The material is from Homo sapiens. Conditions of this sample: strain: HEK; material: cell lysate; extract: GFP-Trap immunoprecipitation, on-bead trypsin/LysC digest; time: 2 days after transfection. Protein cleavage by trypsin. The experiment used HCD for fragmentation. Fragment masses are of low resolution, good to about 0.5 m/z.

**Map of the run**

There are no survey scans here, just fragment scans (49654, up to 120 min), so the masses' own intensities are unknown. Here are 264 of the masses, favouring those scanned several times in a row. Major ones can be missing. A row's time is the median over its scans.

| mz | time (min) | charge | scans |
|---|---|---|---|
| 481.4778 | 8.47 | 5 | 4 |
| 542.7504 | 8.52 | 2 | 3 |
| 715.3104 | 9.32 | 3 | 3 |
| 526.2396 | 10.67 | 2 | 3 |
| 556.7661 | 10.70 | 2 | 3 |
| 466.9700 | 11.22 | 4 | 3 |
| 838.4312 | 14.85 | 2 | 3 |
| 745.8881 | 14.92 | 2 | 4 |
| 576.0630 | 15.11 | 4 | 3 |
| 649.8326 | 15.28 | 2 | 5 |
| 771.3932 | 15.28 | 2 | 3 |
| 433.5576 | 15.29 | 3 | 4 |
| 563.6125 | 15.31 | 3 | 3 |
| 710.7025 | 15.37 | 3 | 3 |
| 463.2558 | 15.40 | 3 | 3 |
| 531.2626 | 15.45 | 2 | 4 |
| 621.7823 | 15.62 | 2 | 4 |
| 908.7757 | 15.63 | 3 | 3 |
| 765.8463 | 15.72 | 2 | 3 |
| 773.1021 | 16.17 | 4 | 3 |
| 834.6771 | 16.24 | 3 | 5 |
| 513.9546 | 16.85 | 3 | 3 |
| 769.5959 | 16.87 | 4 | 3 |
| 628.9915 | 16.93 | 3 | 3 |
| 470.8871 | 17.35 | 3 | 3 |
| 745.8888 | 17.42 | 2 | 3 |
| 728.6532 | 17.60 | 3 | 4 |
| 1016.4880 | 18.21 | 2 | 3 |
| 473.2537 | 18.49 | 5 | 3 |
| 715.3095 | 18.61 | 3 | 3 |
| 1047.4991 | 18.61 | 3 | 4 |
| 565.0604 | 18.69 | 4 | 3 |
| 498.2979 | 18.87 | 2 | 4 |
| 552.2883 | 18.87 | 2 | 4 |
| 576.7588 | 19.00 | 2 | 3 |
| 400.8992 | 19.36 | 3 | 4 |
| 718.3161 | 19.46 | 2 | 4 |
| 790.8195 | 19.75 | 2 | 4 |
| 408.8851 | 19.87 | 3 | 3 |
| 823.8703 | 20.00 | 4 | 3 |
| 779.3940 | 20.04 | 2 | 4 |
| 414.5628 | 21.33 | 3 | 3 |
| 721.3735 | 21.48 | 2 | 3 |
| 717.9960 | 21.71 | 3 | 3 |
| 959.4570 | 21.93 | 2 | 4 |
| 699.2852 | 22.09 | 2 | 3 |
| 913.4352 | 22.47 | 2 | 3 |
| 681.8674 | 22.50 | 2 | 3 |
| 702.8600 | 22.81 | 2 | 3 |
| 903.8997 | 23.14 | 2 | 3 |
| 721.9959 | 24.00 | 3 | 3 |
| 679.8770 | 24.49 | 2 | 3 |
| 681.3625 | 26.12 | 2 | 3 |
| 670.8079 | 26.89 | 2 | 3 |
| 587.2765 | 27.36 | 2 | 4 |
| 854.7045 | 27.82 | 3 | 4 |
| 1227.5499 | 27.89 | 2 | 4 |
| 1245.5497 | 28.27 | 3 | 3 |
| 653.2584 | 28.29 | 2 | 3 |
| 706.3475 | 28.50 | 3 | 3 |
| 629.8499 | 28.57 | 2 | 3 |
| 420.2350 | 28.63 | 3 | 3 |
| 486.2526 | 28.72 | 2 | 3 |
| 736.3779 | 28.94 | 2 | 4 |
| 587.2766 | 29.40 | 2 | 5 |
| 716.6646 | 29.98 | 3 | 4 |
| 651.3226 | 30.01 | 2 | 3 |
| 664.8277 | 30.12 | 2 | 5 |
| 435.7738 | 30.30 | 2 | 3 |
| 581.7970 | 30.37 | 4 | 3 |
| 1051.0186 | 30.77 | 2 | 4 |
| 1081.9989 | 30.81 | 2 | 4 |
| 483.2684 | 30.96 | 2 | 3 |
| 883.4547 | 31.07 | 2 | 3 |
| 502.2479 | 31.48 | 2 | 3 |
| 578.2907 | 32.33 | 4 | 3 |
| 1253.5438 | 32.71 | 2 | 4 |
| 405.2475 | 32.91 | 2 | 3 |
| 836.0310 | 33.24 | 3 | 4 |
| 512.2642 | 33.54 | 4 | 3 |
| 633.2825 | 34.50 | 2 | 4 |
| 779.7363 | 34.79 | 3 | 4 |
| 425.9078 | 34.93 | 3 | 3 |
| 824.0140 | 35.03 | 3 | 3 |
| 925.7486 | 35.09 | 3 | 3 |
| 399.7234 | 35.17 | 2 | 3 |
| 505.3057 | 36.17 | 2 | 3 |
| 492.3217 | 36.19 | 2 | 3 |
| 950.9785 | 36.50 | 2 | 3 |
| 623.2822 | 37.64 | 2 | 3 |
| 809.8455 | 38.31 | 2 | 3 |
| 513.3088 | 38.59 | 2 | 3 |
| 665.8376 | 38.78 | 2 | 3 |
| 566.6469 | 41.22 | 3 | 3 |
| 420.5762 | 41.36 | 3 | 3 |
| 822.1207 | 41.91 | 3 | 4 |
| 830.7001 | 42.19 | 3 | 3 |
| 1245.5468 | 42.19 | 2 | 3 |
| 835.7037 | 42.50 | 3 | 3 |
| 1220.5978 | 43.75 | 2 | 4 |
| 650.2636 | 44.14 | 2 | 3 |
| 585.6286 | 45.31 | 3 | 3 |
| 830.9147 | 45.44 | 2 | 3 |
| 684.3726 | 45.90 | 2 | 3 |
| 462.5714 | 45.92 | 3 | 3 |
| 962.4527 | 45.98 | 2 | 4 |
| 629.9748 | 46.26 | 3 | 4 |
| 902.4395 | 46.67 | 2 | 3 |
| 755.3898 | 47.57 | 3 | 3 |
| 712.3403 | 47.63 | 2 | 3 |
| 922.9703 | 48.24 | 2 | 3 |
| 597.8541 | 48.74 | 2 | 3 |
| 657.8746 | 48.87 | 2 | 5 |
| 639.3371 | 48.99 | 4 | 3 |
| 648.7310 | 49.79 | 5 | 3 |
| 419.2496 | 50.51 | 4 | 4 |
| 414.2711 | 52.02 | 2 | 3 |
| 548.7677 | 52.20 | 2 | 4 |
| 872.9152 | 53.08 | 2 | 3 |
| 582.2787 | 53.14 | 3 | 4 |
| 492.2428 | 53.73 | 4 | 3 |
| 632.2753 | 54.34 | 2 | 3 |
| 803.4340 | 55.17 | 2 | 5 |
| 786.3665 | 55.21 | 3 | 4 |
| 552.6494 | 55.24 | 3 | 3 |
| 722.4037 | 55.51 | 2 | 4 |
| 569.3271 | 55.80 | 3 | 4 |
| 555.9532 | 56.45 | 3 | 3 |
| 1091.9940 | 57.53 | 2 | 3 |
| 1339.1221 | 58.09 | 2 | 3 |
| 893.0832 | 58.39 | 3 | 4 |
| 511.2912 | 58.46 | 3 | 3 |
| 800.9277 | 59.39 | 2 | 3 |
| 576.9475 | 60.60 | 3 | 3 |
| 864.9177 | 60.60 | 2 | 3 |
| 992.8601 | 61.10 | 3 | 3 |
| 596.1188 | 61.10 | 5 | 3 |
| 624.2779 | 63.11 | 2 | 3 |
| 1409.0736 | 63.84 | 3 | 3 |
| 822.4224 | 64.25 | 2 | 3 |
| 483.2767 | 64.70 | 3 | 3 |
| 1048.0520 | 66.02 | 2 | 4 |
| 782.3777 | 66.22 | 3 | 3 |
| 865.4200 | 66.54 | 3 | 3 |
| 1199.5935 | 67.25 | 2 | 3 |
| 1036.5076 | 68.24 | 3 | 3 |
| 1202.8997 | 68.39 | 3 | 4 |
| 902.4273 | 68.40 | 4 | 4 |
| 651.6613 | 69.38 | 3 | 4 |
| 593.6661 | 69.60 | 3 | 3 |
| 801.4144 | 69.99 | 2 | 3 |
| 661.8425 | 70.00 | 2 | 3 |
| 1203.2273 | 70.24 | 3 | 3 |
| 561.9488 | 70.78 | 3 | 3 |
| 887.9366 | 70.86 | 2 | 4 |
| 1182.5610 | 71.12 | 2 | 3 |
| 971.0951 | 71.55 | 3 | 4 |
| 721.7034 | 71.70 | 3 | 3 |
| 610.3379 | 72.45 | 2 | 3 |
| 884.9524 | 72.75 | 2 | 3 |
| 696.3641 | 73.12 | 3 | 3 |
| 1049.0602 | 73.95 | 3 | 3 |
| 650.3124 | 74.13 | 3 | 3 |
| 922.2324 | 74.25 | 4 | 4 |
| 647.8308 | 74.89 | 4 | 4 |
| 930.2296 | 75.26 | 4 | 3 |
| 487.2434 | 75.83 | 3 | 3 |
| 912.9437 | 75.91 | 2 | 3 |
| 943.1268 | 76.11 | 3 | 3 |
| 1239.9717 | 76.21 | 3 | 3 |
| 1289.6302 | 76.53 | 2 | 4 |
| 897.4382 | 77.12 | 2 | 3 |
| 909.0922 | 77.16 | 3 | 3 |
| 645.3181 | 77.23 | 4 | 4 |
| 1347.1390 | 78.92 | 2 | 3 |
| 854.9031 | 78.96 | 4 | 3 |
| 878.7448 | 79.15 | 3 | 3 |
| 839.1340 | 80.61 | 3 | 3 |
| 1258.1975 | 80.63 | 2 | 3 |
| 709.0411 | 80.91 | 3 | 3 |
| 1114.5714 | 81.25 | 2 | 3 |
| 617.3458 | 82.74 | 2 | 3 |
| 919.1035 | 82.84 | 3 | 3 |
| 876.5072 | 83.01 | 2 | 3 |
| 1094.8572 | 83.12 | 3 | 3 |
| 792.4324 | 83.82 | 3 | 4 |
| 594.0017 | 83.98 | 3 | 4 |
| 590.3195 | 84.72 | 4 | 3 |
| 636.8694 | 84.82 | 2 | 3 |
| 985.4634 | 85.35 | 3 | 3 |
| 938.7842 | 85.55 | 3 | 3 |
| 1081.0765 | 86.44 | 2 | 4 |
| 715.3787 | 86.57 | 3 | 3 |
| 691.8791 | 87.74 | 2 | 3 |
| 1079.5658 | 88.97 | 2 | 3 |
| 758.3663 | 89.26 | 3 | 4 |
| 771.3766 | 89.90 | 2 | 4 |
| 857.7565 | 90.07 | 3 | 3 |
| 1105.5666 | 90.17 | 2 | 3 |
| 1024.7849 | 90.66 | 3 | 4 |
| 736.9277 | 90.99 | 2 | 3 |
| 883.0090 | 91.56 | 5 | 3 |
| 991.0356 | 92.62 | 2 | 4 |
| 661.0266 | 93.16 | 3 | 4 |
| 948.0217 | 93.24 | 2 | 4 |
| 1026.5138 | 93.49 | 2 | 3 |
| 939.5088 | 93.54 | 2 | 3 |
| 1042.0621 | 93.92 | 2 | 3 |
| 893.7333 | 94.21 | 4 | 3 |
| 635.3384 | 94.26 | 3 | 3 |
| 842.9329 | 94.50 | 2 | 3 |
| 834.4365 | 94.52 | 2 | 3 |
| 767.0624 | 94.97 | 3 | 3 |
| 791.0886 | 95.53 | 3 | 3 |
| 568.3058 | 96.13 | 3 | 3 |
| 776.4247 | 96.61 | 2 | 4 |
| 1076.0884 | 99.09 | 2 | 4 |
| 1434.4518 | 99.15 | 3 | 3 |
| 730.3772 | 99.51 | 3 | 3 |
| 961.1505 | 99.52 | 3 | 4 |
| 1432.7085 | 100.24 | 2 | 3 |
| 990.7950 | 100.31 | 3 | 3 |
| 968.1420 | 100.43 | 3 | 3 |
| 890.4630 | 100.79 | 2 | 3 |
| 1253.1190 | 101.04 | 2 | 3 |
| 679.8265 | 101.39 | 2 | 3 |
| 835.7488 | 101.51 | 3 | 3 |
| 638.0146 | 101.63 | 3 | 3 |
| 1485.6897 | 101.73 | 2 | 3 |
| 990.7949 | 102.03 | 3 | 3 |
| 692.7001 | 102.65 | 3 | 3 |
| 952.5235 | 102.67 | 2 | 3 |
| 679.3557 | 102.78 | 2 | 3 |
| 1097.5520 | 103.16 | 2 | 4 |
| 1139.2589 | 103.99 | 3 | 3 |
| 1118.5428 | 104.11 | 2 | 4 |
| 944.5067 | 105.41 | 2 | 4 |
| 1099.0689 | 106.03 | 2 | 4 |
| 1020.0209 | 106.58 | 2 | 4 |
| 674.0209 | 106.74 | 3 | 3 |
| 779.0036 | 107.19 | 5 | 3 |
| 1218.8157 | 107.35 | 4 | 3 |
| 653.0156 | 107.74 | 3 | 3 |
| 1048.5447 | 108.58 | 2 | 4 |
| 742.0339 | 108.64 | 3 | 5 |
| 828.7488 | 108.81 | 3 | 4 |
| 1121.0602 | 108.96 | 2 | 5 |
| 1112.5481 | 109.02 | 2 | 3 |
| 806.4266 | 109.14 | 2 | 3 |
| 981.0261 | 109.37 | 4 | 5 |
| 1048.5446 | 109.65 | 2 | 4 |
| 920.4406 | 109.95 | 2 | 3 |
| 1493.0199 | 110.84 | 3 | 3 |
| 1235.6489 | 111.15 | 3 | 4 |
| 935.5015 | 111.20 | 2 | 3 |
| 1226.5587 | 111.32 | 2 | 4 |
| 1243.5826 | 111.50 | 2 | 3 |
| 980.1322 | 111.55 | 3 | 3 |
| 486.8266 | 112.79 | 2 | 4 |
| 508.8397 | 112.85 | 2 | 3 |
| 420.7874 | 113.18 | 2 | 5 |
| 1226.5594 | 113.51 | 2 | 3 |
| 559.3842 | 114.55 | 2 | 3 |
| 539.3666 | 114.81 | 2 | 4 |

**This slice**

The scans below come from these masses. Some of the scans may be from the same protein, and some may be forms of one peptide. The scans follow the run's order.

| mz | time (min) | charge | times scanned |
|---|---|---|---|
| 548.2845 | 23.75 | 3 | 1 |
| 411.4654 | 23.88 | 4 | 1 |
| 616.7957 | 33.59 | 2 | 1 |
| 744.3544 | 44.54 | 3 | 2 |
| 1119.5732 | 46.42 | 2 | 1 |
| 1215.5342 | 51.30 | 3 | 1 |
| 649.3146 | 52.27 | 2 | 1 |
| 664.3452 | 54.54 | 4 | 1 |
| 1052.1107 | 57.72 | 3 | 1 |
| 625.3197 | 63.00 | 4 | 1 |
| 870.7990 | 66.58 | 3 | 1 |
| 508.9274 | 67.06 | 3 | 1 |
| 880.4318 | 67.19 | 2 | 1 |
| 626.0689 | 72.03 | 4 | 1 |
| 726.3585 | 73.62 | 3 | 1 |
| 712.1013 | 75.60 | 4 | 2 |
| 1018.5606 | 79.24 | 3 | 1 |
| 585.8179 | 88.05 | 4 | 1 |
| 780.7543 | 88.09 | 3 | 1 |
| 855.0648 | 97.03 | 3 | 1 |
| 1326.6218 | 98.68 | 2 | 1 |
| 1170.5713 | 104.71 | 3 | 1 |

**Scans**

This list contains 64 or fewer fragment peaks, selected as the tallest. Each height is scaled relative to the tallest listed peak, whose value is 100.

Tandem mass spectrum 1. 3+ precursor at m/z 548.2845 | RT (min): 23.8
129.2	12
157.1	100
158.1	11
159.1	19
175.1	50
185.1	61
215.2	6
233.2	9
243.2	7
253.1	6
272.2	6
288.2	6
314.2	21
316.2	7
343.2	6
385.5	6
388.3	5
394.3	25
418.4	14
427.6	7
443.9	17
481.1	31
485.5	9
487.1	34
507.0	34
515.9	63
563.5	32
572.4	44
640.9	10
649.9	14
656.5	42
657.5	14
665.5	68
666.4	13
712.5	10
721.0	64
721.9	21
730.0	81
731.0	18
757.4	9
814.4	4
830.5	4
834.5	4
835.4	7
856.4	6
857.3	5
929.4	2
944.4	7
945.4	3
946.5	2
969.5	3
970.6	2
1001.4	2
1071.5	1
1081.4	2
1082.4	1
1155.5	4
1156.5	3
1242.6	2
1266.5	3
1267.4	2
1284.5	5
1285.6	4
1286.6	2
Peptide call: ALEWLGADRNEGRR, probability 0.99
From: Serine/threonine-protein kinase mTOR (MTOR, P42345)
Interpreted peaks:
* 157.1 = a2 or y1-H2O
* 159.1 = imm W
* 175.1 = y1
* 185.1 = b2
* 314.2 = b3
* 316.2 = y5²⁺
* 388.3 = y3
* 394.3 = y6²⁺
* 443.9 = y11³⁺
* 487.1 = y12³⁺ or y8²⁺
* 507.0 = b9²⁺
* 515.9 = y9²⁺
* 563.5 = b10²⁺ or y10-H2O²⁺
* 572.4 = y10²⁺
* 656.5 = y11-H2O²⁺ or b12²⁺
* 665.5 = y11²⁺
* 721.0 = y12-H2O²⁺
* 730.0 = y12²⁺
* 856.4 = b8

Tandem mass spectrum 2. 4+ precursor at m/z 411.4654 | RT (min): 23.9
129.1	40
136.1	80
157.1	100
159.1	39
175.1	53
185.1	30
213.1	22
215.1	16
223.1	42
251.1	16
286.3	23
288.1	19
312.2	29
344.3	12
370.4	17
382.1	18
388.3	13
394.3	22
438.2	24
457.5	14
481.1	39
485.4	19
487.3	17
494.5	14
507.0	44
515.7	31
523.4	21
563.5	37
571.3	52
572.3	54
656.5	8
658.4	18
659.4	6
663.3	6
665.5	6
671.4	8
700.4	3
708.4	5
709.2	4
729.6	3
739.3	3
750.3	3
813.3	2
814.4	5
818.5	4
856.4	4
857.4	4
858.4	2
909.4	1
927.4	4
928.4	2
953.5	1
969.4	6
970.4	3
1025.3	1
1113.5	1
The same neutral mass as scan 1, at another charge and at about the same time. Shared peaks include scan 1's b8, b9²⁺, y1, y3, y6²⁺, y9²⁺, y10²⁺ and y11²⁺.
Peptide call: ALEWLGADRNEGRR, probability 0.99
From: Serine/threonine-protein kinase mTOR (MTOR, P42345)
Interpreted peaks:
* 157.1 = a2 or y1-H2O
* 159.1 = imm W
* 175.1 = y1
* 185.1 = b2
* 286.3 = a3
* 344.3 = y9³⁺
* 382.1 = y10³⁺
* 388.3 = y3
* 394.3 = y6²⁺
* 487.3 = y8²⁺
* 507.0 = b9²⁺
* 515.7 = y9²⁺
* 563.5 = y10-H2O²⁺ or b10²⁺
* 572.3 = y10²⁺
* 656.5 = y11-H2O²⁺
* 665.5 = y11²⁺
* 856.4 = b8

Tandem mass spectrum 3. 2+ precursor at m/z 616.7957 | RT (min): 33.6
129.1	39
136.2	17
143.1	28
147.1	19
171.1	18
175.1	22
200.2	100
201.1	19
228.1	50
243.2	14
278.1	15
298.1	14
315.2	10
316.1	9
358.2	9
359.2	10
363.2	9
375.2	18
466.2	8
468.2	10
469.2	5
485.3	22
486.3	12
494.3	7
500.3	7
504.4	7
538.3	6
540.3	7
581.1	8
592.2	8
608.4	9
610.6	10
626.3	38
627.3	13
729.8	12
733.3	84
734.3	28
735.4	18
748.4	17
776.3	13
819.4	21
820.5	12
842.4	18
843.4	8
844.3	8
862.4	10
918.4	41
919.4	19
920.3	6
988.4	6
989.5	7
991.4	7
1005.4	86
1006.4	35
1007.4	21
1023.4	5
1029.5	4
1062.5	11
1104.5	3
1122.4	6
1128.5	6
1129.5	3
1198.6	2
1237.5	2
Peptide call: NLSGQPNFPCR, probability 0.90
From: Transmembrane 9 superfamily member 3 (TM9SF3, Q9HD45)
Interpreted peaks:
* 175.1 = y1
* 200.2 = a2
* 228.1 = b2
* 278.1 = y2
* 298.1 = b3-NH3
* 315.2 = b3
* 358.2 = y3-NH3
* 375.2 = y3
* 494.3 = y9-H2O²⁺
* 500.3 = b5
* 733.3 = y6
* 734.3 = y6 isotope
* 918.4 = y8
* 919.4 = y8 isotope
* 988.4 = y9-NH3
* 1005.4 = y9
* 1006.4 = y9 isotope

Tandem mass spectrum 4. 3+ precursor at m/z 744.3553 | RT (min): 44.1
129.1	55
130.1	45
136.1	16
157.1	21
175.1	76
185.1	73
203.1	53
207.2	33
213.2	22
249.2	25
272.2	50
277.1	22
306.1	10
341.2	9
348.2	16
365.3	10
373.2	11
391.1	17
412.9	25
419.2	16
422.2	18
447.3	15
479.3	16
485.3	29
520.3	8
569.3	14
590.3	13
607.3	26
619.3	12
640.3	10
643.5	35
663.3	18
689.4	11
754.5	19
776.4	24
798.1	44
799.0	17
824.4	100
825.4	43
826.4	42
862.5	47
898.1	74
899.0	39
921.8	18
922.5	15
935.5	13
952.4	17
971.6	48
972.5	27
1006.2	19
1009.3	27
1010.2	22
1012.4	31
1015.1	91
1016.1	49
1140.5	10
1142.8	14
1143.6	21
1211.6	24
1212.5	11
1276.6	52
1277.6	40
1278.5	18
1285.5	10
Peptide call: TTSFAESCKPVQQPSAFGSMK, probability 0.90
From: Glycogen synthase kinase-3 beta (GSK3B, P49841)
Interpreted peaks:
* 129.1 = y1-H2O
* 175.1 = a2
* 185.1 = b2-H2O
* 203.1 = b2
* 272.2 = b3-H2O
* 348.2 = y3-NH3
* 365.3 = y3
* 412.9 = y8²⁺
* 419.2 = b4-H2O
* 422.2 = y4
* 569.3 = y5
* 590.3 = y11²⁺
* 619.3 = b6-H2O
* 640.3 = y6
* 754.5 = y14²⁺
* 798.1 = y15²⁺
* 824.4 = y8
* 825.4 = y8 isotope
* 862.5 = y16²⁺
* 898.1 = y17²⁺
* 935.5 = y9-NH3
* 952.4 = y9
* 971.6 = y18²⁺
* 1006.2 = y19-H2O²⁺
* 1015.1 = y19²⁺
* 1276.6 = y12
* 1277.6 = y12 isotope

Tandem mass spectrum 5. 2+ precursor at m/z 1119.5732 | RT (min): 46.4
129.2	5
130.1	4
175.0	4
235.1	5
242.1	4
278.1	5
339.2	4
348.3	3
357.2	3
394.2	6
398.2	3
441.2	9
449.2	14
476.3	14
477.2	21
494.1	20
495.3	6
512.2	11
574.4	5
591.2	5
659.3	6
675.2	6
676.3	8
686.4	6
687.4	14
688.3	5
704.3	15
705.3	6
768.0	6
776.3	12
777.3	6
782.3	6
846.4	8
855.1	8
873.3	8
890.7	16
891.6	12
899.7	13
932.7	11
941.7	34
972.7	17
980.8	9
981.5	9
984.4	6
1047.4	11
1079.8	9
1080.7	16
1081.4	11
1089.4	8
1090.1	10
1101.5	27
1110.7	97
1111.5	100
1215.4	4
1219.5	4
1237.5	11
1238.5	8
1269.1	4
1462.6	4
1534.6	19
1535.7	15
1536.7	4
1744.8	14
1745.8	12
Peptide call: QLDHPLPTVHPQVTYAYMK, probability 0.98
From: Serine/threonine-protein kinase mTOR (MTOR, P42345)
Interpreted peaks:
* 129.2 = y1-H2O
* 242.1 = b2
* 278.1 = y2
* 339.2 = b3-H2O
* 357.2 = b3
* 441.2 = y3
* 476.3 = b4-H2O
* 477.2 = b4-NH3
* 494.1 = b4
* 495.3 = b4 isotope
* 512.2 = y4
* 591.2 = b5
* 675.2 = y5
* 676.3 = a6
* 686.4 = b6-H2O
* 687.4 = b6-NH3
* 688.3 = b6-NH3 isotope
* 704.3 = b6
* 705.3 = b6 isotope
* 768.0 = y13²⁺
* 776.3 = y6
* 777.3 = y6 isotope
* 782.3 = b14²⁺
* 873.3 = y15²⁺
* 899.7 = b16²⁺
* 941.7 = y16²⁺
* 984.4 = b9-NH3
* 1110.7 = precursor-H2O²⁺
* 1111.5 = precursor-NH3²⁺
* 1219.5 = y10-H2O
* 1237.5 = y10
* 1238.5 = y10 isotope
* 1462.6 = b13
* 1534.6 = y13
* 1535.7 = y13 isotope
* 1744.8 = y15
* 1745.8 = y15 isotope

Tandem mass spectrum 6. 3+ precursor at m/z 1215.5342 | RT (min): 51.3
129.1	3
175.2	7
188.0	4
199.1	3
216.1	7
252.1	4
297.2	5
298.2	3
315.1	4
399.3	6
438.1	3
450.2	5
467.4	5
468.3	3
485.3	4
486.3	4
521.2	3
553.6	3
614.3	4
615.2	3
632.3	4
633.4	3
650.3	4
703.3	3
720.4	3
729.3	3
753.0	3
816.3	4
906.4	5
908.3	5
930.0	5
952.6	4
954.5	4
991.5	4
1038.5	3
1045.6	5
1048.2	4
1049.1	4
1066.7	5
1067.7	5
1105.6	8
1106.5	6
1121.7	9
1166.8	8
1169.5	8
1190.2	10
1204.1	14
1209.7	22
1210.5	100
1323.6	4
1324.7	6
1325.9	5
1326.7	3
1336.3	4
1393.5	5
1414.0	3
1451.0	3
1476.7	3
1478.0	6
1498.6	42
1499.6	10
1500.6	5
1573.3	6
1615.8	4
Peptide call: QSVTSFPDADAFHHQVHDDDLLSSSEEECKDR, probability 0.90
From: Emerin (EMD, P50402)
Interpreted peaks:
* 175.2 = y1
* 188.0 = a2
* 199.1 = b2-NH3
* 216.1 = b2
* 297.2 = b3-H2O
* 315.1 = b3
* 399.3 = b4-NH3
* 485.3 = b5-H2O
* 486.3 = b5-NH3
* 521.2 = y4
* 908.3 = y7
* 1121.7 = y19²⁺
* 1169.5 = y10
* 1190.2 = y20²⁺
* 1209.7 = precursor-H2O³⁺

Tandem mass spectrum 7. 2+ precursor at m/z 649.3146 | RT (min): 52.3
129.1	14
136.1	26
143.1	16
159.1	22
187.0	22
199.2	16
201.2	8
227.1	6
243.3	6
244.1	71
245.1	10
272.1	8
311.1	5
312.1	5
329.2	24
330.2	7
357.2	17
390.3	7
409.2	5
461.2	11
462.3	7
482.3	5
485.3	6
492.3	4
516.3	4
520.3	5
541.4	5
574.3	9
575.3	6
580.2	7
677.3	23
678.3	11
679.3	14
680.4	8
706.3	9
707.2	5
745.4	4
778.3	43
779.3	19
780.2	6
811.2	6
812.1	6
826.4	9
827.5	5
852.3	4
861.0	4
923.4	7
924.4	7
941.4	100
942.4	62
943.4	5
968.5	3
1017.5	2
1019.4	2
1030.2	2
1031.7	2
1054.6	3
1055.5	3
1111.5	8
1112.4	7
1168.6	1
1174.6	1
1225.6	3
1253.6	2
Peptide call: DAGIYTCIATNR, probability 0.90
From: Palladin (PALLD, Q8WX93)
Interpreted peaks:
* 136.1 = imm Y
* 159.1 = a2
* 187.0 = b2
* 244.1 = b3
* 272.1 = y2-NH3
* 329.2 = a4
* 357.2 = b4
* 390.3 = y3
* 461.2 = y4
* 492.3 = a5
* 520.3 = b5
* 574.3 = y5
* 677.3 = y6
* 678.3 = y6 isotope
* 706.3 = b7-H2O
* 778.3 = y7
* 779.3 = y7 isotope
* 923.4 = y8-H2O
* 941.4 = y8
* 942.4 = y8 isotope
* 1054.6 = y9
* 1111.5 = y10
* 1112.4 = y10 isotope

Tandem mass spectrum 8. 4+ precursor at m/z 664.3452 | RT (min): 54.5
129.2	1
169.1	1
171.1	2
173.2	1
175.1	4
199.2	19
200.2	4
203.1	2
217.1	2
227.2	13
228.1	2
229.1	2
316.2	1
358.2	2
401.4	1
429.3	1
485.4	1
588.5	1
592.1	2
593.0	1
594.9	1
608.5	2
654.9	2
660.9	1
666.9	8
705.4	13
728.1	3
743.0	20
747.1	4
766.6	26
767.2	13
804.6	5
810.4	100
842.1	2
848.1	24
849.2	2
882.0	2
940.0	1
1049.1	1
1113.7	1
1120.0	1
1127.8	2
Peptide call: ILMAIDSELVDRDVVHTSEEARR, probability 0.99
From: Exportin-T (XPOT, O43592)
Interpreted peaks:
* 175.1 = y1
* 199.2 = a2
* 227.2 = b2
* 666.9 = y17³⁺
* 705.4 = y18³⁺
* 728.1 = y12²⁺
* 743.0 = y19³⁺
* 766.6 = y20³⁺
* 810.4 = y21³⁺
* 848.1 = y22³⁺

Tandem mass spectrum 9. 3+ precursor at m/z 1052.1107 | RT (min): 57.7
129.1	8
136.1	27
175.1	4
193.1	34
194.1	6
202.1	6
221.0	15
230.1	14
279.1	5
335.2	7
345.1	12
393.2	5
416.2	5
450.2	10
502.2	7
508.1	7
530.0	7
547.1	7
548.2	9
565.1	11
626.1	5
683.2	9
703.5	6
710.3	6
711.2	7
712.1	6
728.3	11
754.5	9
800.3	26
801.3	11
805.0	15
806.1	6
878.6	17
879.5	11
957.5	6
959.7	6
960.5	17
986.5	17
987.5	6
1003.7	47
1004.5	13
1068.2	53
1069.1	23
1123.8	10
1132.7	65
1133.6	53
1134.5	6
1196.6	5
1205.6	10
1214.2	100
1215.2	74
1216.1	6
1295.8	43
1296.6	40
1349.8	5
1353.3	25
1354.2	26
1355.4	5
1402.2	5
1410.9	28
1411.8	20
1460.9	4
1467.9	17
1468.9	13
Peptide call: GYNDDYYEESYFTTRTYGEPESAGPSR, probability 0.99
From: Emerin (EMD, P50402)
Interpreted peaks:
* 136.1 = imm Y
* 175.1 = y1
* 193.1 = a2
* 221.0 = b2
* 335.2 = b3
* 416.2 = y4
* 450.2 = b4
* 547.1 = b5-H2O
* 548.2 = b5-NH3
* 565.1 = b5
* 703.5 = y7
* 710.3 = b6-H2O
* 711.2 = b6-NH3
* 728.3 = b6
* 754.5 = y14²⁺
* 800.3 = y8
* 801.3 = y8 isotope
* 805.0 = y15²⁺
* 878.6 = y16²⁺
* 986.5 = y10
* 987.5 = y10 isotope
* 1003.7 = y18²⁺ or b16²⁺
* 1068.2 = y19²⁺
* 1123.8 = y20-H2O²⁺
* 1132.7 = y20²⁺
* 1214.2 = y21²⁺
* 1295.8 = y22²⁺
* 1353.3 = y23²⁺
* 1410.9 = y24²⁺
* 1467.9 = y25²⁺

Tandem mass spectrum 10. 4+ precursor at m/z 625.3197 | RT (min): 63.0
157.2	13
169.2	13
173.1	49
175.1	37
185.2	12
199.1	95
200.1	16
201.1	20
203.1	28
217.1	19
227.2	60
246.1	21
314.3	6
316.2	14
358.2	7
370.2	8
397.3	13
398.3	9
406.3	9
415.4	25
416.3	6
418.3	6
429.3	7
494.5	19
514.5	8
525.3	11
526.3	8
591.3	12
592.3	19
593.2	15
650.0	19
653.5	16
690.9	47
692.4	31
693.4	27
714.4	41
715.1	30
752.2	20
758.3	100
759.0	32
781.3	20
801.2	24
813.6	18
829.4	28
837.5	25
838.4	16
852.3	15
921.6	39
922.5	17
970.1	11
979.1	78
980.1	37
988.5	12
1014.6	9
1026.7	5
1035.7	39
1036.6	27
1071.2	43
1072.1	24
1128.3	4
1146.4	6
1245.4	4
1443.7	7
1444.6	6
Against scan 8, the neutral mass is about 156.10 Da lighter. Recurring here: scan 8's b2 and y1. Moved by the same mass, divided by the ion's charge: that scan's y12²⁺ to 650.0 (y11²⁺ here), y19³⁺ to 690.9 (y18³⁺ here), y20³⁺ to 714.4 (y19³⁺ here), y21³⁺ to 758.3 (y20³⁺ here).
Peptide call: ILMAIDSELVDRDVVHTSEEAR, probability 0.99
From: Exportin-T (XPOT, O43592)
Interpreted peaks:
* 157.2 = y1-H2O
* 175.1 = y1
* 199.1 = a2
* 227.2 = b2
* 246.1 = y2
* 415.4 = y7²⁺
* 429.3 = b4
* 514.5 = y9²⁺
* 591.3 = y5
* 650.0 = y11²⁺
* 690.9 = y18³⁺
* 692.4 = y6
* 714.4 = y19³⁺
* 758.3 = y20³⁺
* 813.6 = y14²⁺
* 829.4 = y7
* 921.6 = y16²⁺
* 970.1 = y17-H2O²⁺
* 979.1 = y17²⁺
* 1026.7 = y18-H2O²⁺
* 1035.7 = y18²⁺
* 1071.2 = y19²⁺

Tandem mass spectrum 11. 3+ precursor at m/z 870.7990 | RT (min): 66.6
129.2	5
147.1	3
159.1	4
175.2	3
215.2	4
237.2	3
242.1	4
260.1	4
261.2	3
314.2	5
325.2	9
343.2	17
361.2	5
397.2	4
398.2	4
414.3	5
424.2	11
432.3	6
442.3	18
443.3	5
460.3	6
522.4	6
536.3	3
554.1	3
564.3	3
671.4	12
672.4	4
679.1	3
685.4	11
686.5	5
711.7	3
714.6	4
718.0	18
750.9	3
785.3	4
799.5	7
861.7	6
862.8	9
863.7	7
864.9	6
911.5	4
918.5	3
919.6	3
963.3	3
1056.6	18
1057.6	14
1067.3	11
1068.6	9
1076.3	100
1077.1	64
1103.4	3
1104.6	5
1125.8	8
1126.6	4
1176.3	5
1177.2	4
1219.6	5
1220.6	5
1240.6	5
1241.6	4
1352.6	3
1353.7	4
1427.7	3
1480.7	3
Peptide call: TGTTVPESIHSFIGDGLVKPEALNK, probability 0.99
From: Serine/threonine-protein kinase mTOR (MTOR, P42345)
Interpreted peaks:
* 129.2 = y1-H2O
* 147.1 = y1
* 159.1 = b2
* 242.1 = b3-H2O
* 260.1 = b3
* 343.2 = b4-H2O
* 361.2 = b4
* 432.3 = a5
* 442.3 = b5-H2O
* 443.3 = b5-H2O isotope
* 460.3 = b5
* 671.4 = y6
* 672.4 = y6 isotope
* 685.4 = y19³⁺
* 714.6 = b14²⁺
* 718.0 = y20³⁺
* 799.5 = y7
* 862.8 = y16²⁺
* 919.6 = y17²⁺
* 963.3 = y18²⁺
* 1067.3 = y20-H2O²⁺
* 1068.6 = y10
* 1076.3 = y20²⁺
* 1125.8 = y21²⁺
* 1176.3 = y22²⁺
* 1240.6 = y12
* 1241.6 = y12 isotope
* 1427.7 = b14

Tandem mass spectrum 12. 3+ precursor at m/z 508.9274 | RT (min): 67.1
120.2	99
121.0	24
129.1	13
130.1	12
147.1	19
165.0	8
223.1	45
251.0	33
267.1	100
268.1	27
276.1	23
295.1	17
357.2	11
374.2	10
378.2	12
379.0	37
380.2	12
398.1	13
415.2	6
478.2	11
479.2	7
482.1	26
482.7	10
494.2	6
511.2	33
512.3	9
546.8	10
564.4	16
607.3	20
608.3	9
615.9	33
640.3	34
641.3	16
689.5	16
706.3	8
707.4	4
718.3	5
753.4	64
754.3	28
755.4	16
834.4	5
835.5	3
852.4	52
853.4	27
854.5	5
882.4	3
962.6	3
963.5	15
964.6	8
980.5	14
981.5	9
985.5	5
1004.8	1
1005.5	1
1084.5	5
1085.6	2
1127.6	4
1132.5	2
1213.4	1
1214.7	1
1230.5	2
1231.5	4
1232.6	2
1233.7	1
Peptide call: FFCFQVLEHQVK, probability 0.90
From: Exportin-T (XPOT, O43592)
Interpreted peaks:
* 120.2 = imm F
* 129.1 = y1-H2O
* 147.1 = y1
* 267.1 = a2
* 295.1 = b2
* 357.2 = y3-NH3
* 374.2 = y3
* 398.1 = b3
* 494.2 = y4-NH3
* 511.2 = y4
* 512.3 = y4 isotope
* 564.4 = y9²⁺
* 607.3 = y10-NH3²⁺ or y10-H2O²⁺
* 615.9 = y10²⁺
* 640.3 = y5
* 641.3 = y5 isotope
* 689.5 = y11²⁺
* 753.4 = y6
* 754.3 = y6 isotope
* 834.4 = y7-H2O
* 852.4 = y7
* 853.4 = y7 isotope
* 962.6 = y8-H2O
* 963.5 = y8-NH3
* 964.6 = y8-NH3 isotope
* 980.5 = y8
* 981.5 = y8 isotope
* 1127.6 = y9
* 1230.5 = y10

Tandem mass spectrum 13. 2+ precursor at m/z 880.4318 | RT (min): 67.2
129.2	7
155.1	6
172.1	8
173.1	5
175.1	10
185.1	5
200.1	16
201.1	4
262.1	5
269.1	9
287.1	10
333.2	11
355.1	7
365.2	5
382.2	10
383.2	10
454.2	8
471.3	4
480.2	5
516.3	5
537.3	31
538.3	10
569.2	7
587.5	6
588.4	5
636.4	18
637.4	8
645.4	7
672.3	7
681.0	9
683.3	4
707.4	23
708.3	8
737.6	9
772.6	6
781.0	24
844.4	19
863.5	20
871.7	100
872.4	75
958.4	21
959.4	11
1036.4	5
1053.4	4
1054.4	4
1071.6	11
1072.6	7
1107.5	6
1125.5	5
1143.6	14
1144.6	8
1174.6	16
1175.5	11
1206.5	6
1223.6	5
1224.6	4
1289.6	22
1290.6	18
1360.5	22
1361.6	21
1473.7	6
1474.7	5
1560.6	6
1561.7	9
Peptide call: QASLADCLNHAVGFASR, probability 0.90
From: Exportin-T (XPOT, O43592)
Interpreted peaks:
* 172.1 = a2
* 175.1 = y1
* 200.1 = b2
* 262.1 = y2
* 269.1 = b3-H2O
* 287.1 = b3
* 333.2 = y3
* 382.2 = b4-H2O
* 383.2 = b4-NH3
* 454.2 = b5-NH3
* 471.3 = b5
* 480.2 = y4
* 537.3 = y5
* 538.3 = y5 isotope
* 569.2 = b6-NH3
* 636.4 = y6
* 637.4 = y6 isotope
* 645.4 = y12²⁺
* 672.3 = b7-NH3
* 681.0 = y13²⁺
* 707.4 = y7
* 708.3 = y7 isotope
* 737.6 = y14²⁺
* 781.0 = y15²⁺
* 844.4 = y8
* 871.7 = precursor-H2O²⁺
* 872.4 = precursor-NH3²⁺
* 958.4 = y9
* 959.4 = y9 isotope
* 1036.4 = b10-NH3
* 1053.4 = b10
* 1071.6 = y10
* 1072.6 = y10 isotope
* 1107.5 = b11-NH3
* 1174.6 = y11
* 1175.5 = y11 isotope
* 1206.5 = b12-NH3
* 1223.6 = b12
* 1224.6 = b12 isotope
* 1289.6 = y12
* 1290.6 = y12 isotope
* 1360.5 = y13
* 1361.6 = y13 isotope
* 1473.7 = y14
* 1474.7 = y14 isotope
* 1560.6 = y15

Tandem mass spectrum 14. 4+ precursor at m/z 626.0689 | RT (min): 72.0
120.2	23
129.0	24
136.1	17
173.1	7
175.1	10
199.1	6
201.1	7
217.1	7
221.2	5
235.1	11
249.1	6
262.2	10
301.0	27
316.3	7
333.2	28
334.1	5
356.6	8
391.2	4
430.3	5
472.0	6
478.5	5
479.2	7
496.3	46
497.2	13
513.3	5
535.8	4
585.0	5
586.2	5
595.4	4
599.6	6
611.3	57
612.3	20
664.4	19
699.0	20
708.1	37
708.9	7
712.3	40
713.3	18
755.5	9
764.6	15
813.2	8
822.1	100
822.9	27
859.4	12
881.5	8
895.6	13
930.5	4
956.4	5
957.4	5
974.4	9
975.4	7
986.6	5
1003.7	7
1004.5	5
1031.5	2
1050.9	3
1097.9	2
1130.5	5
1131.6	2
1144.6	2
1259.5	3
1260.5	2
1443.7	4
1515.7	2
Peptide call: KAALETVDRLTESLDFTDYASR, probability 0.98
From: Serine/threonine-protein kinase mTOR (MTOR, P42345)
Interpreted peaks:
* 120.2 = imm F
* 136.1 = imm Y
* 175.1 = y1
* 262.2 = y2
* 316.3 = y3-NH3
* 333.2 = y3
* 356.6 = y6²⁺
* 430.3 = y7²⁺
* 496.3 = y4
* 497.2 = y4 isotope
* 513.3 = b5
* 611.3 = y5
* 612.3 = y5 isotope
* 664.4 = b12²⁺
* 699.0 = b13-H2O²⁺
* 708.1 = b13²⁺
* 712.3 = y6
* 713.3 = y6 isotope
* 755.5 = b14-H2O²⁺
* 764.6 = b14²⁺
* 822.1 = b15²⁺
* 859.4 = y7
* 895.6 = b16²⁺
* 956.4 = y8-H2O
* 974.4 = y8
* 975.4 = y8 isotope
* 1003.7 = b18²⁺

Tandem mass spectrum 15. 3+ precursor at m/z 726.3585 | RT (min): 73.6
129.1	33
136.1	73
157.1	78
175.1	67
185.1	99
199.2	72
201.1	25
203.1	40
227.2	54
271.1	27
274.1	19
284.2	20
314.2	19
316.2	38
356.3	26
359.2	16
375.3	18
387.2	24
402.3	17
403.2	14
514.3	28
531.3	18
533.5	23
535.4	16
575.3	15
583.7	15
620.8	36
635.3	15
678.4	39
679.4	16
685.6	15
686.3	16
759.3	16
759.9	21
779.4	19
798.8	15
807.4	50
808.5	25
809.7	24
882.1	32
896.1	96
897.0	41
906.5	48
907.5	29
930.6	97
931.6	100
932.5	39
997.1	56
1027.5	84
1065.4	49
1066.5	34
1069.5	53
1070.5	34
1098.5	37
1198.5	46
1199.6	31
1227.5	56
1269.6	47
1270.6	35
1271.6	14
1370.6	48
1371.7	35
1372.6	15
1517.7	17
Peptide call: LAMAGDTFTAEYVEFEVKR, probability 0.99
From: Serine/threonine-protein kinase mTOR (MTOR, P42345)
Interpreted peaks:
* 136.1 = imm Y
* 157.1 = a2 or y1-H2O
* 175.1 = y1
* 185.1 = b2
* 316.2 = b3
* 359.2 = a4
* 387.2 = b4
* 402.3 = y3
* 514.3 = y4-NH3
* 531.3 = y4
* 535.4 = y8²⁺
* 635.3 = y10²⁺
* 678.4 = y5
* 679.4 = y5 isotope
* 685.6 = y11²⁺ or b13²⁺
* 759.3 = y12²⁺
* 779.4 = a8
* 807.4 = y6
* 808.5 = y6 isotope
* 896.1 = y15²⁺
* 906.5 = y7
* 907.5 = y7 isotope
* 931.6 = y16²⁺
* 997.1 = y17²⁺
* 1069.5 = y8
* 1070.5 = y8 isotope
* 1198.5 = y9
* 1199.6 = y9 isotope
* 1269.6 = y10
* 1270.6 = y10 isotope
* 1370.6 = y11 or b13
* 1517.7 = y12

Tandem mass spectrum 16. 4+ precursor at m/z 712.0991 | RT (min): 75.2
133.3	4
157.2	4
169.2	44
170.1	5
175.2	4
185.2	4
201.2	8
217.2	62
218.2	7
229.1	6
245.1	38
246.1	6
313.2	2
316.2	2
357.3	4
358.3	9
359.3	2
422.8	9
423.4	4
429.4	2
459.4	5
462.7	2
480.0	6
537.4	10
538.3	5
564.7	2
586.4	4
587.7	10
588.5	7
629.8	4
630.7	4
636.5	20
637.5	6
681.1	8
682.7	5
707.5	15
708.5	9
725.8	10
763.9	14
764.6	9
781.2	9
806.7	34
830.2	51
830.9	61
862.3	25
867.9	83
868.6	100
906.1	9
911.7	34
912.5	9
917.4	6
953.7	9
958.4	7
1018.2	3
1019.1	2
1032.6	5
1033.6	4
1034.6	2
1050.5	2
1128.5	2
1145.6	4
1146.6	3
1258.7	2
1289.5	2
Compared with scan 13, the neutral mass is about 1085.52 Da heavier. Shared peaks include that scan's y1, y5, y6, y7, y12, y13²⁺ and y15²⁺.
Peptide call: LMLAQDEERQASLADCLNHAVGFASR, probability 0.90
From: Exportin-T (XPOT, O43592)
Interpreted peaks:
* 157.2 = y1-H2O
* 175.2 = y1
* 217.2 = a2
* 245.1 = b2
* 316.2 = y3-NH3
* 358.3 = b3
* 359.3 = b3 isotope
* 422.8 = y8²⁺
* 429.4 = b4
* 537.4 = y5
* 538.3 = y5 isotope
* 587.7 = y17³⁺ or y11²⁺
* 636.5 = y6
* 637.5 = y6 isotope
* 681.1 = y13²⁺
* 707.5 = y7
* 708.5 = y7 isotope
* 725.8 = y20³⁺
* 763.9 = y21³⁺
* 781.2 = y15²⁺
* 806.7 = y22³⁺
* 830.2 = y23³⁺
* 867.9 = y24³⁺
* 911.7 = y25³⁺
* 1289.5 = y12

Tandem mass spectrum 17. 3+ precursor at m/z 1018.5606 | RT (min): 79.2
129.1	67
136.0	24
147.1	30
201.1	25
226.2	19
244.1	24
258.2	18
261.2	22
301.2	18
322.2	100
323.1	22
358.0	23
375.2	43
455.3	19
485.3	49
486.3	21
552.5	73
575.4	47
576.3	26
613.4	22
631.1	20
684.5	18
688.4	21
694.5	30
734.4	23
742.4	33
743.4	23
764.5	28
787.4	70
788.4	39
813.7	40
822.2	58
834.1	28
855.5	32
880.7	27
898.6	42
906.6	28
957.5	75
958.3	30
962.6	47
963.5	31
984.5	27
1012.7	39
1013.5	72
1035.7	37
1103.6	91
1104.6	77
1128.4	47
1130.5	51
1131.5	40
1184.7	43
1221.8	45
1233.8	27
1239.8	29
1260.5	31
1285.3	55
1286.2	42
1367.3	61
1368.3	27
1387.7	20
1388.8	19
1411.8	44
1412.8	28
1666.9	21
Peptide call: ALHYKELEFQKGPTPAILESLISINNK, probability 0.99
From: Serine/threonine-protein kinase mTOR (MTOR, P42345)
Interpreted peaks:
* 129.1 = y1-H2O
* 136.0 = imm Y
* 147.1 = y1
* 244.1 = y2-NH3
* 261.2 = y2
* 322.2 = b3
* 375.2 = y3
* 485.3 = b4
* 486.3 = b4 isotope
* 575.4 = y5
* 613.4 = b5
* 688.4 = y6
* 694.5 = b11²⁺
* 742.4 = b6
* 822.2 = b14²⁺
* 834.1 = y16²⁺
* 855.5 = b7
* 957.5 = y25³⁺
* 984.5 = b8
* 1012.7 = precursor-H2O³⁺
* 1035.7 = y19²⁺
* 1130.5 = y10
* 1285.3 = y23²⁺
* 1387.7 = b11
* 1388.8 = b11 isotope
* 1411.8 = y13
* 1412.8 = y13 isotope
* 1666.9 = y16

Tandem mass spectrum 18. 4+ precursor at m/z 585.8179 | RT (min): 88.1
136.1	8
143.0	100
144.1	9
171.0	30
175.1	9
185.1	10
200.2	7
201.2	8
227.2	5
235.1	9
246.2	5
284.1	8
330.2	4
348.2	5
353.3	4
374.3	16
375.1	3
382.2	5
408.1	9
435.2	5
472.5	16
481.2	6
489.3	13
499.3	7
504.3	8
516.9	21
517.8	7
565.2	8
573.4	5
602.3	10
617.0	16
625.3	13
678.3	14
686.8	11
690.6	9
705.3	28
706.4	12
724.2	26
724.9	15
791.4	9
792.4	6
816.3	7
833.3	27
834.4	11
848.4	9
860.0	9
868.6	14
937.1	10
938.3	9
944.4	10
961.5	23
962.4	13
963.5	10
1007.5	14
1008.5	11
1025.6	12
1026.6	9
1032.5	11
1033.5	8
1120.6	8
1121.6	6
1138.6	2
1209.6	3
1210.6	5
Peptide call: AVLALHQDLFSLAQQCIDKAR, probability 0.90
From: Serine/threonine-protein kinase mTOR (MTOR, P42345)
Interpreted peaks:
* 143.0 = a2
* 171.0 = b2
* 175.1 = y1
* 246.2 = y2
* 284.1 = b3
* 353.3 = y6²⁺
* 374.3 = y3
* 375.1 = y3 isotope
* 489.3 = y4
* 516.9 = y9²⁺
* 573.4 = y10²⁺
* 602.3 = y5
* 617.0 = y11²⁺
* 625.3 = y16³⁺
* 690.6 = b13²⁺ or y12²⁺
* 705.3 = y6
* 706.4 = y6 isotope
* 724.2 = y19³⁺
* 816.3 = y7-NH3
* 833.3 = y7
* 834.4 = y7 isotope
* 848.4 = b8
* 868.6 = y15²⁺
* 937.1 = y16²⁺
* 944.4 = y8-NH3 or b9-NH3
* 961.5 = y8
* 962.4 = y8 isotope
* 1032.5 = y9
* 1033.5 = y9 isotope

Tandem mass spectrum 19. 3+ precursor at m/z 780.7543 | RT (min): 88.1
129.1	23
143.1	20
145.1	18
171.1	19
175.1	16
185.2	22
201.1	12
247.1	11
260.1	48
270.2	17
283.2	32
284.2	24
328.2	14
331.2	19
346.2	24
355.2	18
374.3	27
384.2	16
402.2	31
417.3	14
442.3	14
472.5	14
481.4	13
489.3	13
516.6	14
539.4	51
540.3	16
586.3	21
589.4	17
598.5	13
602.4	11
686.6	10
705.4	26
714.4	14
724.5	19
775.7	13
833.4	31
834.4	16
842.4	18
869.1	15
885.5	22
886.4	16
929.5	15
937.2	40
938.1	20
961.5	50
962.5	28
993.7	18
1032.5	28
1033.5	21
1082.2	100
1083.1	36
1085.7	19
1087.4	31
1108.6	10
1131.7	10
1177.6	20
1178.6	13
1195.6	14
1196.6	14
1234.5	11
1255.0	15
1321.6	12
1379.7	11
Same neutral mass as scan 18, in a different charge state and at about the same time. The peaks in common include that scan's y3, y4, y5, y6, y7, y8, y9 and y16²⁺.
Peptide call: AVLALHQDLFSLAQQCIDKAR, probability 0.90
From: Serine/threonine-protein kinase mTOR (MTOR, P42345)
Interpreted peaks:
* 143.1 = a2
* 171.1 = b2
* 175.1 = y1
* 355.2 = b4
* 374.3 = y3
* 417.3 = y7²⁺
* 481.4 = b9²⁺ or y8²⁺
* 489.3 = y4
* 589.4 = b11-H2O²⁺
* 598.5 = b11²⁺
* 602.4 = y5
* 686.6 = y18³⁺
* 705.4 = y6
* 833.4 = y7
* 834.4 = y7 isotope
* 937.2 = y16²⁺
* 961.5 = y8
* 962.5 = y8 isotope
* 993.7 = y17²⁺
* 1032.5 = y9
* 1033.5 = y9 isotope
* 1085.7 = y19²⁺
* 1108.6 = b10
* 1177.6 = b11-H2O
* 1178.6 = b11-H2O isotope
* 1195.6 = b11
* 1379.7 = y12 or b13

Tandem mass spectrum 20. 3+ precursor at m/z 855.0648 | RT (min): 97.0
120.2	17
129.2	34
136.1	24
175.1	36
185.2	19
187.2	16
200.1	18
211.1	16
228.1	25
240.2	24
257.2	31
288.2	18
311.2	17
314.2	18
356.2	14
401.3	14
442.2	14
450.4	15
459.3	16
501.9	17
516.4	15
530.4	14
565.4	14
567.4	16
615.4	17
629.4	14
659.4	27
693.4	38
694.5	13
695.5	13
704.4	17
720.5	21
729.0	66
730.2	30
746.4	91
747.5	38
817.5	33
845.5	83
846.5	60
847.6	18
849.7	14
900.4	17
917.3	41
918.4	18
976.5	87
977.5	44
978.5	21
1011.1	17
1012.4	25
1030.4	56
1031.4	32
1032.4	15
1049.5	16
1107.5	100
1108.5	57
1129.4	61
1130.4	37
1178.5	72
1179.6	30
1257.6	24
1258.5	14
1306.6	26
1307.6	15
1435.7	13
Peptide call: NMCEHSNTLVQQAMMVSEELIR, probability 0.90
From: Serine/threonine-protein kinase mTOR (MTOR, P42345)
Interpreted peaks:
* 175.1 = y1
* 228.1 = b2-H2O
* 288.2 = y2
* 401.3 = y3
* 459.3 = b8²⁺
* 530.4 = y4
* 565.4 = b10²⁺
* 615.4 = b5
* 629.4 = b11²⁺
* 659.4 = y5
* 693.4 = b12²⁺
* 729.0 = b13²⁺
* 746.4 = y6
* 747.5 = y6 isotope
* 845.5 = y7
* 900.4 = b16-H2O²⁺ or b8-NH3
* 917.3 = b8
* 918.4 = b8 isotope
* 976.5 = y8
* 977.5 = y8 isotope
* 1012.4 = b9-H2O
* 1030.4 = b9
* 1031.4 = b9 isotope
* 1107.5 = y9
* 1108.5 = y9 isotope
* 1129.4 = b10
* 1130.4 = b10 isotope
* 1178.5 = y10
* 1179.6 = y10 isotope
* 1257.6 = b11
* 1258.5 = b11 isotope
* 1306.6 = y11
* 1307.6 = y11 isotope

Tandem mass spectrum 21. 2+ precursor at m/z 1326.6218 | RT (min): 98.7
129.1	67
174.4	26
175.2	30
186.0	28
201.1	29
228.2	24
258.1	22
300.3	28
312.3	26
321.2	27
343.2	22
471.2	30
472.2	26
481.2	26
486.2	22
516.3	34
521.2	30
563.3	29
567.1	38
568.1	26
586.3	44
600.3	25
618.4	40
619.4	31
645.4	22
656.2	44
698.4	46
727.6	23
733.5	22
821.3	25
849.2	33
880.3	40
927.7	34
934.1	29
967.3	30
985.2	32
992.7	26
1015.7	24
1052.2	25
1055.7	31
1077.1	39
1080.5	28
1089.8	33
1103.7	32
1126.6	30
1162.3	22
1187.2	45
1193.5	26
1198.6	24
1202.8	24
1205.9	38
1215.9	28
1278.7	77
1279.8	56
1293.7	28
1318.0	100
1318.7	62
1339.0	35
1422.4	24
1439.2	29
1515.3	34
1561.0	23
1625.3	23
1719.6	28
Peptide call: QITKEDFATFDYILCMDESNLR, probability 0.90
From: Low molecular weight phosphotyrosine protein phosphatase (ACP1, P24666)
Interpreted peaks:
* 175.2 = y1
* 343.2 = b3
* 471.2 = b4
* 600.3 = b5
* 618.4 = y5
* 698.4 = b6-NH3
* 733.5 = y6
* 967.3 = y8
* 1080.5 = y9
* 1193.5 = y10
* 1205.9 = y20²⁺
* 1318.0 = precursor-H2O²⁺
* 1719.6 = y14

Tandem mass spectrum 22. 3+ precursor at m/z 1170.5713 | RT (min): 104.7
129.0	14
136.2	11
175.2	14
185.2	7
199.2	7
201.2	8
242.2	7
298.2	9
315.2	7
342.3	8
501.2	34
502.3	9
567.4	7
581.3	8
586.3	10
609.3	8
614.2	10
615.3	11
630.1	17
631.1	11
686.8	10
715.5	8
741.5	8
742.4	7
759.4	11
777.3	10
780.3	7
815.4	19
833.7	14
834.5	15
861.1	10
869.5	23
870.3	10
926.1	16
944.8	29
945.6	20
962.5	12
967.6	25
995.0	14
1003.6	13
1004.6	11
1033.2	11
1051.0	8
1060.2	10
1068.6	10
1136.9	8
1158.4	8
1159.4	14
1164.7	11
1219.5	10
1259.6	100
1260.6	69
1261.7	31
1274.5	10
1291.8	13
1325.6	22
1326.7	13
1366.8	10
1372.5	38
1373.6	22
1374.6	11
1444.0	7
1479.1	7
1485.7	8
Peptide call: ALQNSEHPTLQASACDALSSILPEAFSNLPNDR, probability 0.90
From: HEAT repeat-containing protein 6 (HEATR6, Q6AI08)
Interpreted peaks:
* 175.2 = y1
* 185.2 = b2
* 501.2 = y4
* 502.3 = y4 isotope
* 614.2 = y5
* 615.3 = a6
* 686.8 = y12²⁺
* 780.3 = b7
* 815.4 = y7
* 833.7 = b16²⁺
* 869.5 = b17²⁺
* 926.1 = b18²⁺
* 962.5 = y8
* 1164.7 = precursor-H2O³⁺
* 1219.5 = b11
* 1259.6 = y11
* 1260.6 = y11 isotope
* 1274.5 = b25²⁺
* 1372.5 = y12
* 1373.6 = y12 isotope
* 1485.7 = y13

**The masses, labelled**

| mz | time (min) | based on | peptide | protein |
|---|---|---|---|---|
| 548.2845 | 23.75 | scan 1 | ALEWLGADRNEGRR | MTOR |
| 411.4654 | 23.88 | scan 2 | ALEWLGADRNEGRR | MTOR |
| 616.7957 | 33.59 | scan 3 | NLSGQPNFPCR | TM9SF3 |
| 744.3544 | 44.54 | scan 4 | TTSFAESCKPVQQPSAFGSMK | GSK3B |
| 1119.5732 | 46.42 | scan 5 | QLDHPLPTVHPQVTYAYMK | MTOR |
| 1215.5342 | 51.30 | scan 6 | QSVTSFPDADAFHHQVHDDDLLSSSEEECKDR | EMD |
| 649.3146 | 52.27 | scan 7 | DAGIYTCIATNR | PALLD |
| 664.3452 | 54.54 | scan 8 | ILMAIDSELVDRDVVHTSEEARR | XPOT |
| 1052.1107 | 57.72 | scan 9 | GYNDDYYEESYFTTRTYGEPESAGPSR | EMD |
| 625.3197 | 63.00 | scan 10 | ILMAIDSELVDRDVVHTSEEAR | XPOT |
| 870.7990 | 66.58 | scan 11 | TGTTVPESIHSFIGDGLVKPEALNK | MTOR |
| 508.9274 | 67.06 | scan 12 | FFCFQVLEHQVK | XPOT |
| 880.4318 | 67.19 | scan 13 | QASLADCLNHAVGFASR | XPOT |
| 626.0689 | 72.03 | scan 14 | KAALETVDRLTESLDFTDYASR | MTOR |
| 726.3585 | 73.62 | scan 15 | LAMAGDTFTAEYVEFEVKR | MTOR |
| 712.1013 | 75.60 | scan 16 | LMLAQDEERQASLADCLNHAVGFASR | XPOT |
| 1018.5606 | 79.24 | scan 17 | ALHYKELEFQKGPTPAILESLISINNK | MTOR |
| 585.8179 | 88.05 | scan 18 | AVLALHQDLFSLAQQCIDKAR | MTOR |
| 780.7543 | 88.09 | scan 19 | AVLALHQDLFSLAQQCIDKAR | MTOR |
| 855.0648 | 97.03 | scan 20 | NMCEHSNTLVQQAMMVSEELIR | MTOR |
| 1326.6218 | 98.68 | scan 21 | QITKEDFATFDYILCMDESNLR | ACP1 |
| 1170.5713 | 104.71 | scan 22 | ALQNSEHPTLQASACDALSSILPEAFSNLPNDR | HEATR6 |

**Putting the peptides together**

- Scans 1, 2, 5, 11, 14, 15, 17, 18, 19 and 20: 8 peptides of Serine/threonine-protein kinase mTOR (MTOR, P42345). These scans cover residues 133-165, 1133-1154, 1396-1422, 1548-1568, 1684-1702, 1997-2018 and 2471-2495 of its 2549 residues.
- Scans 6 and 9: 2 peptides of Emerin (EMD, P50402). These scans cover residues 89-115 and 119-150 of its 254 residues.
- Scans 8, 10, 12, 13 and 16: 5 peptides of Exportin-T (XPOT, O43592). These scans cover residues 54-65, 145-167 and 635-660 of its 962 residues.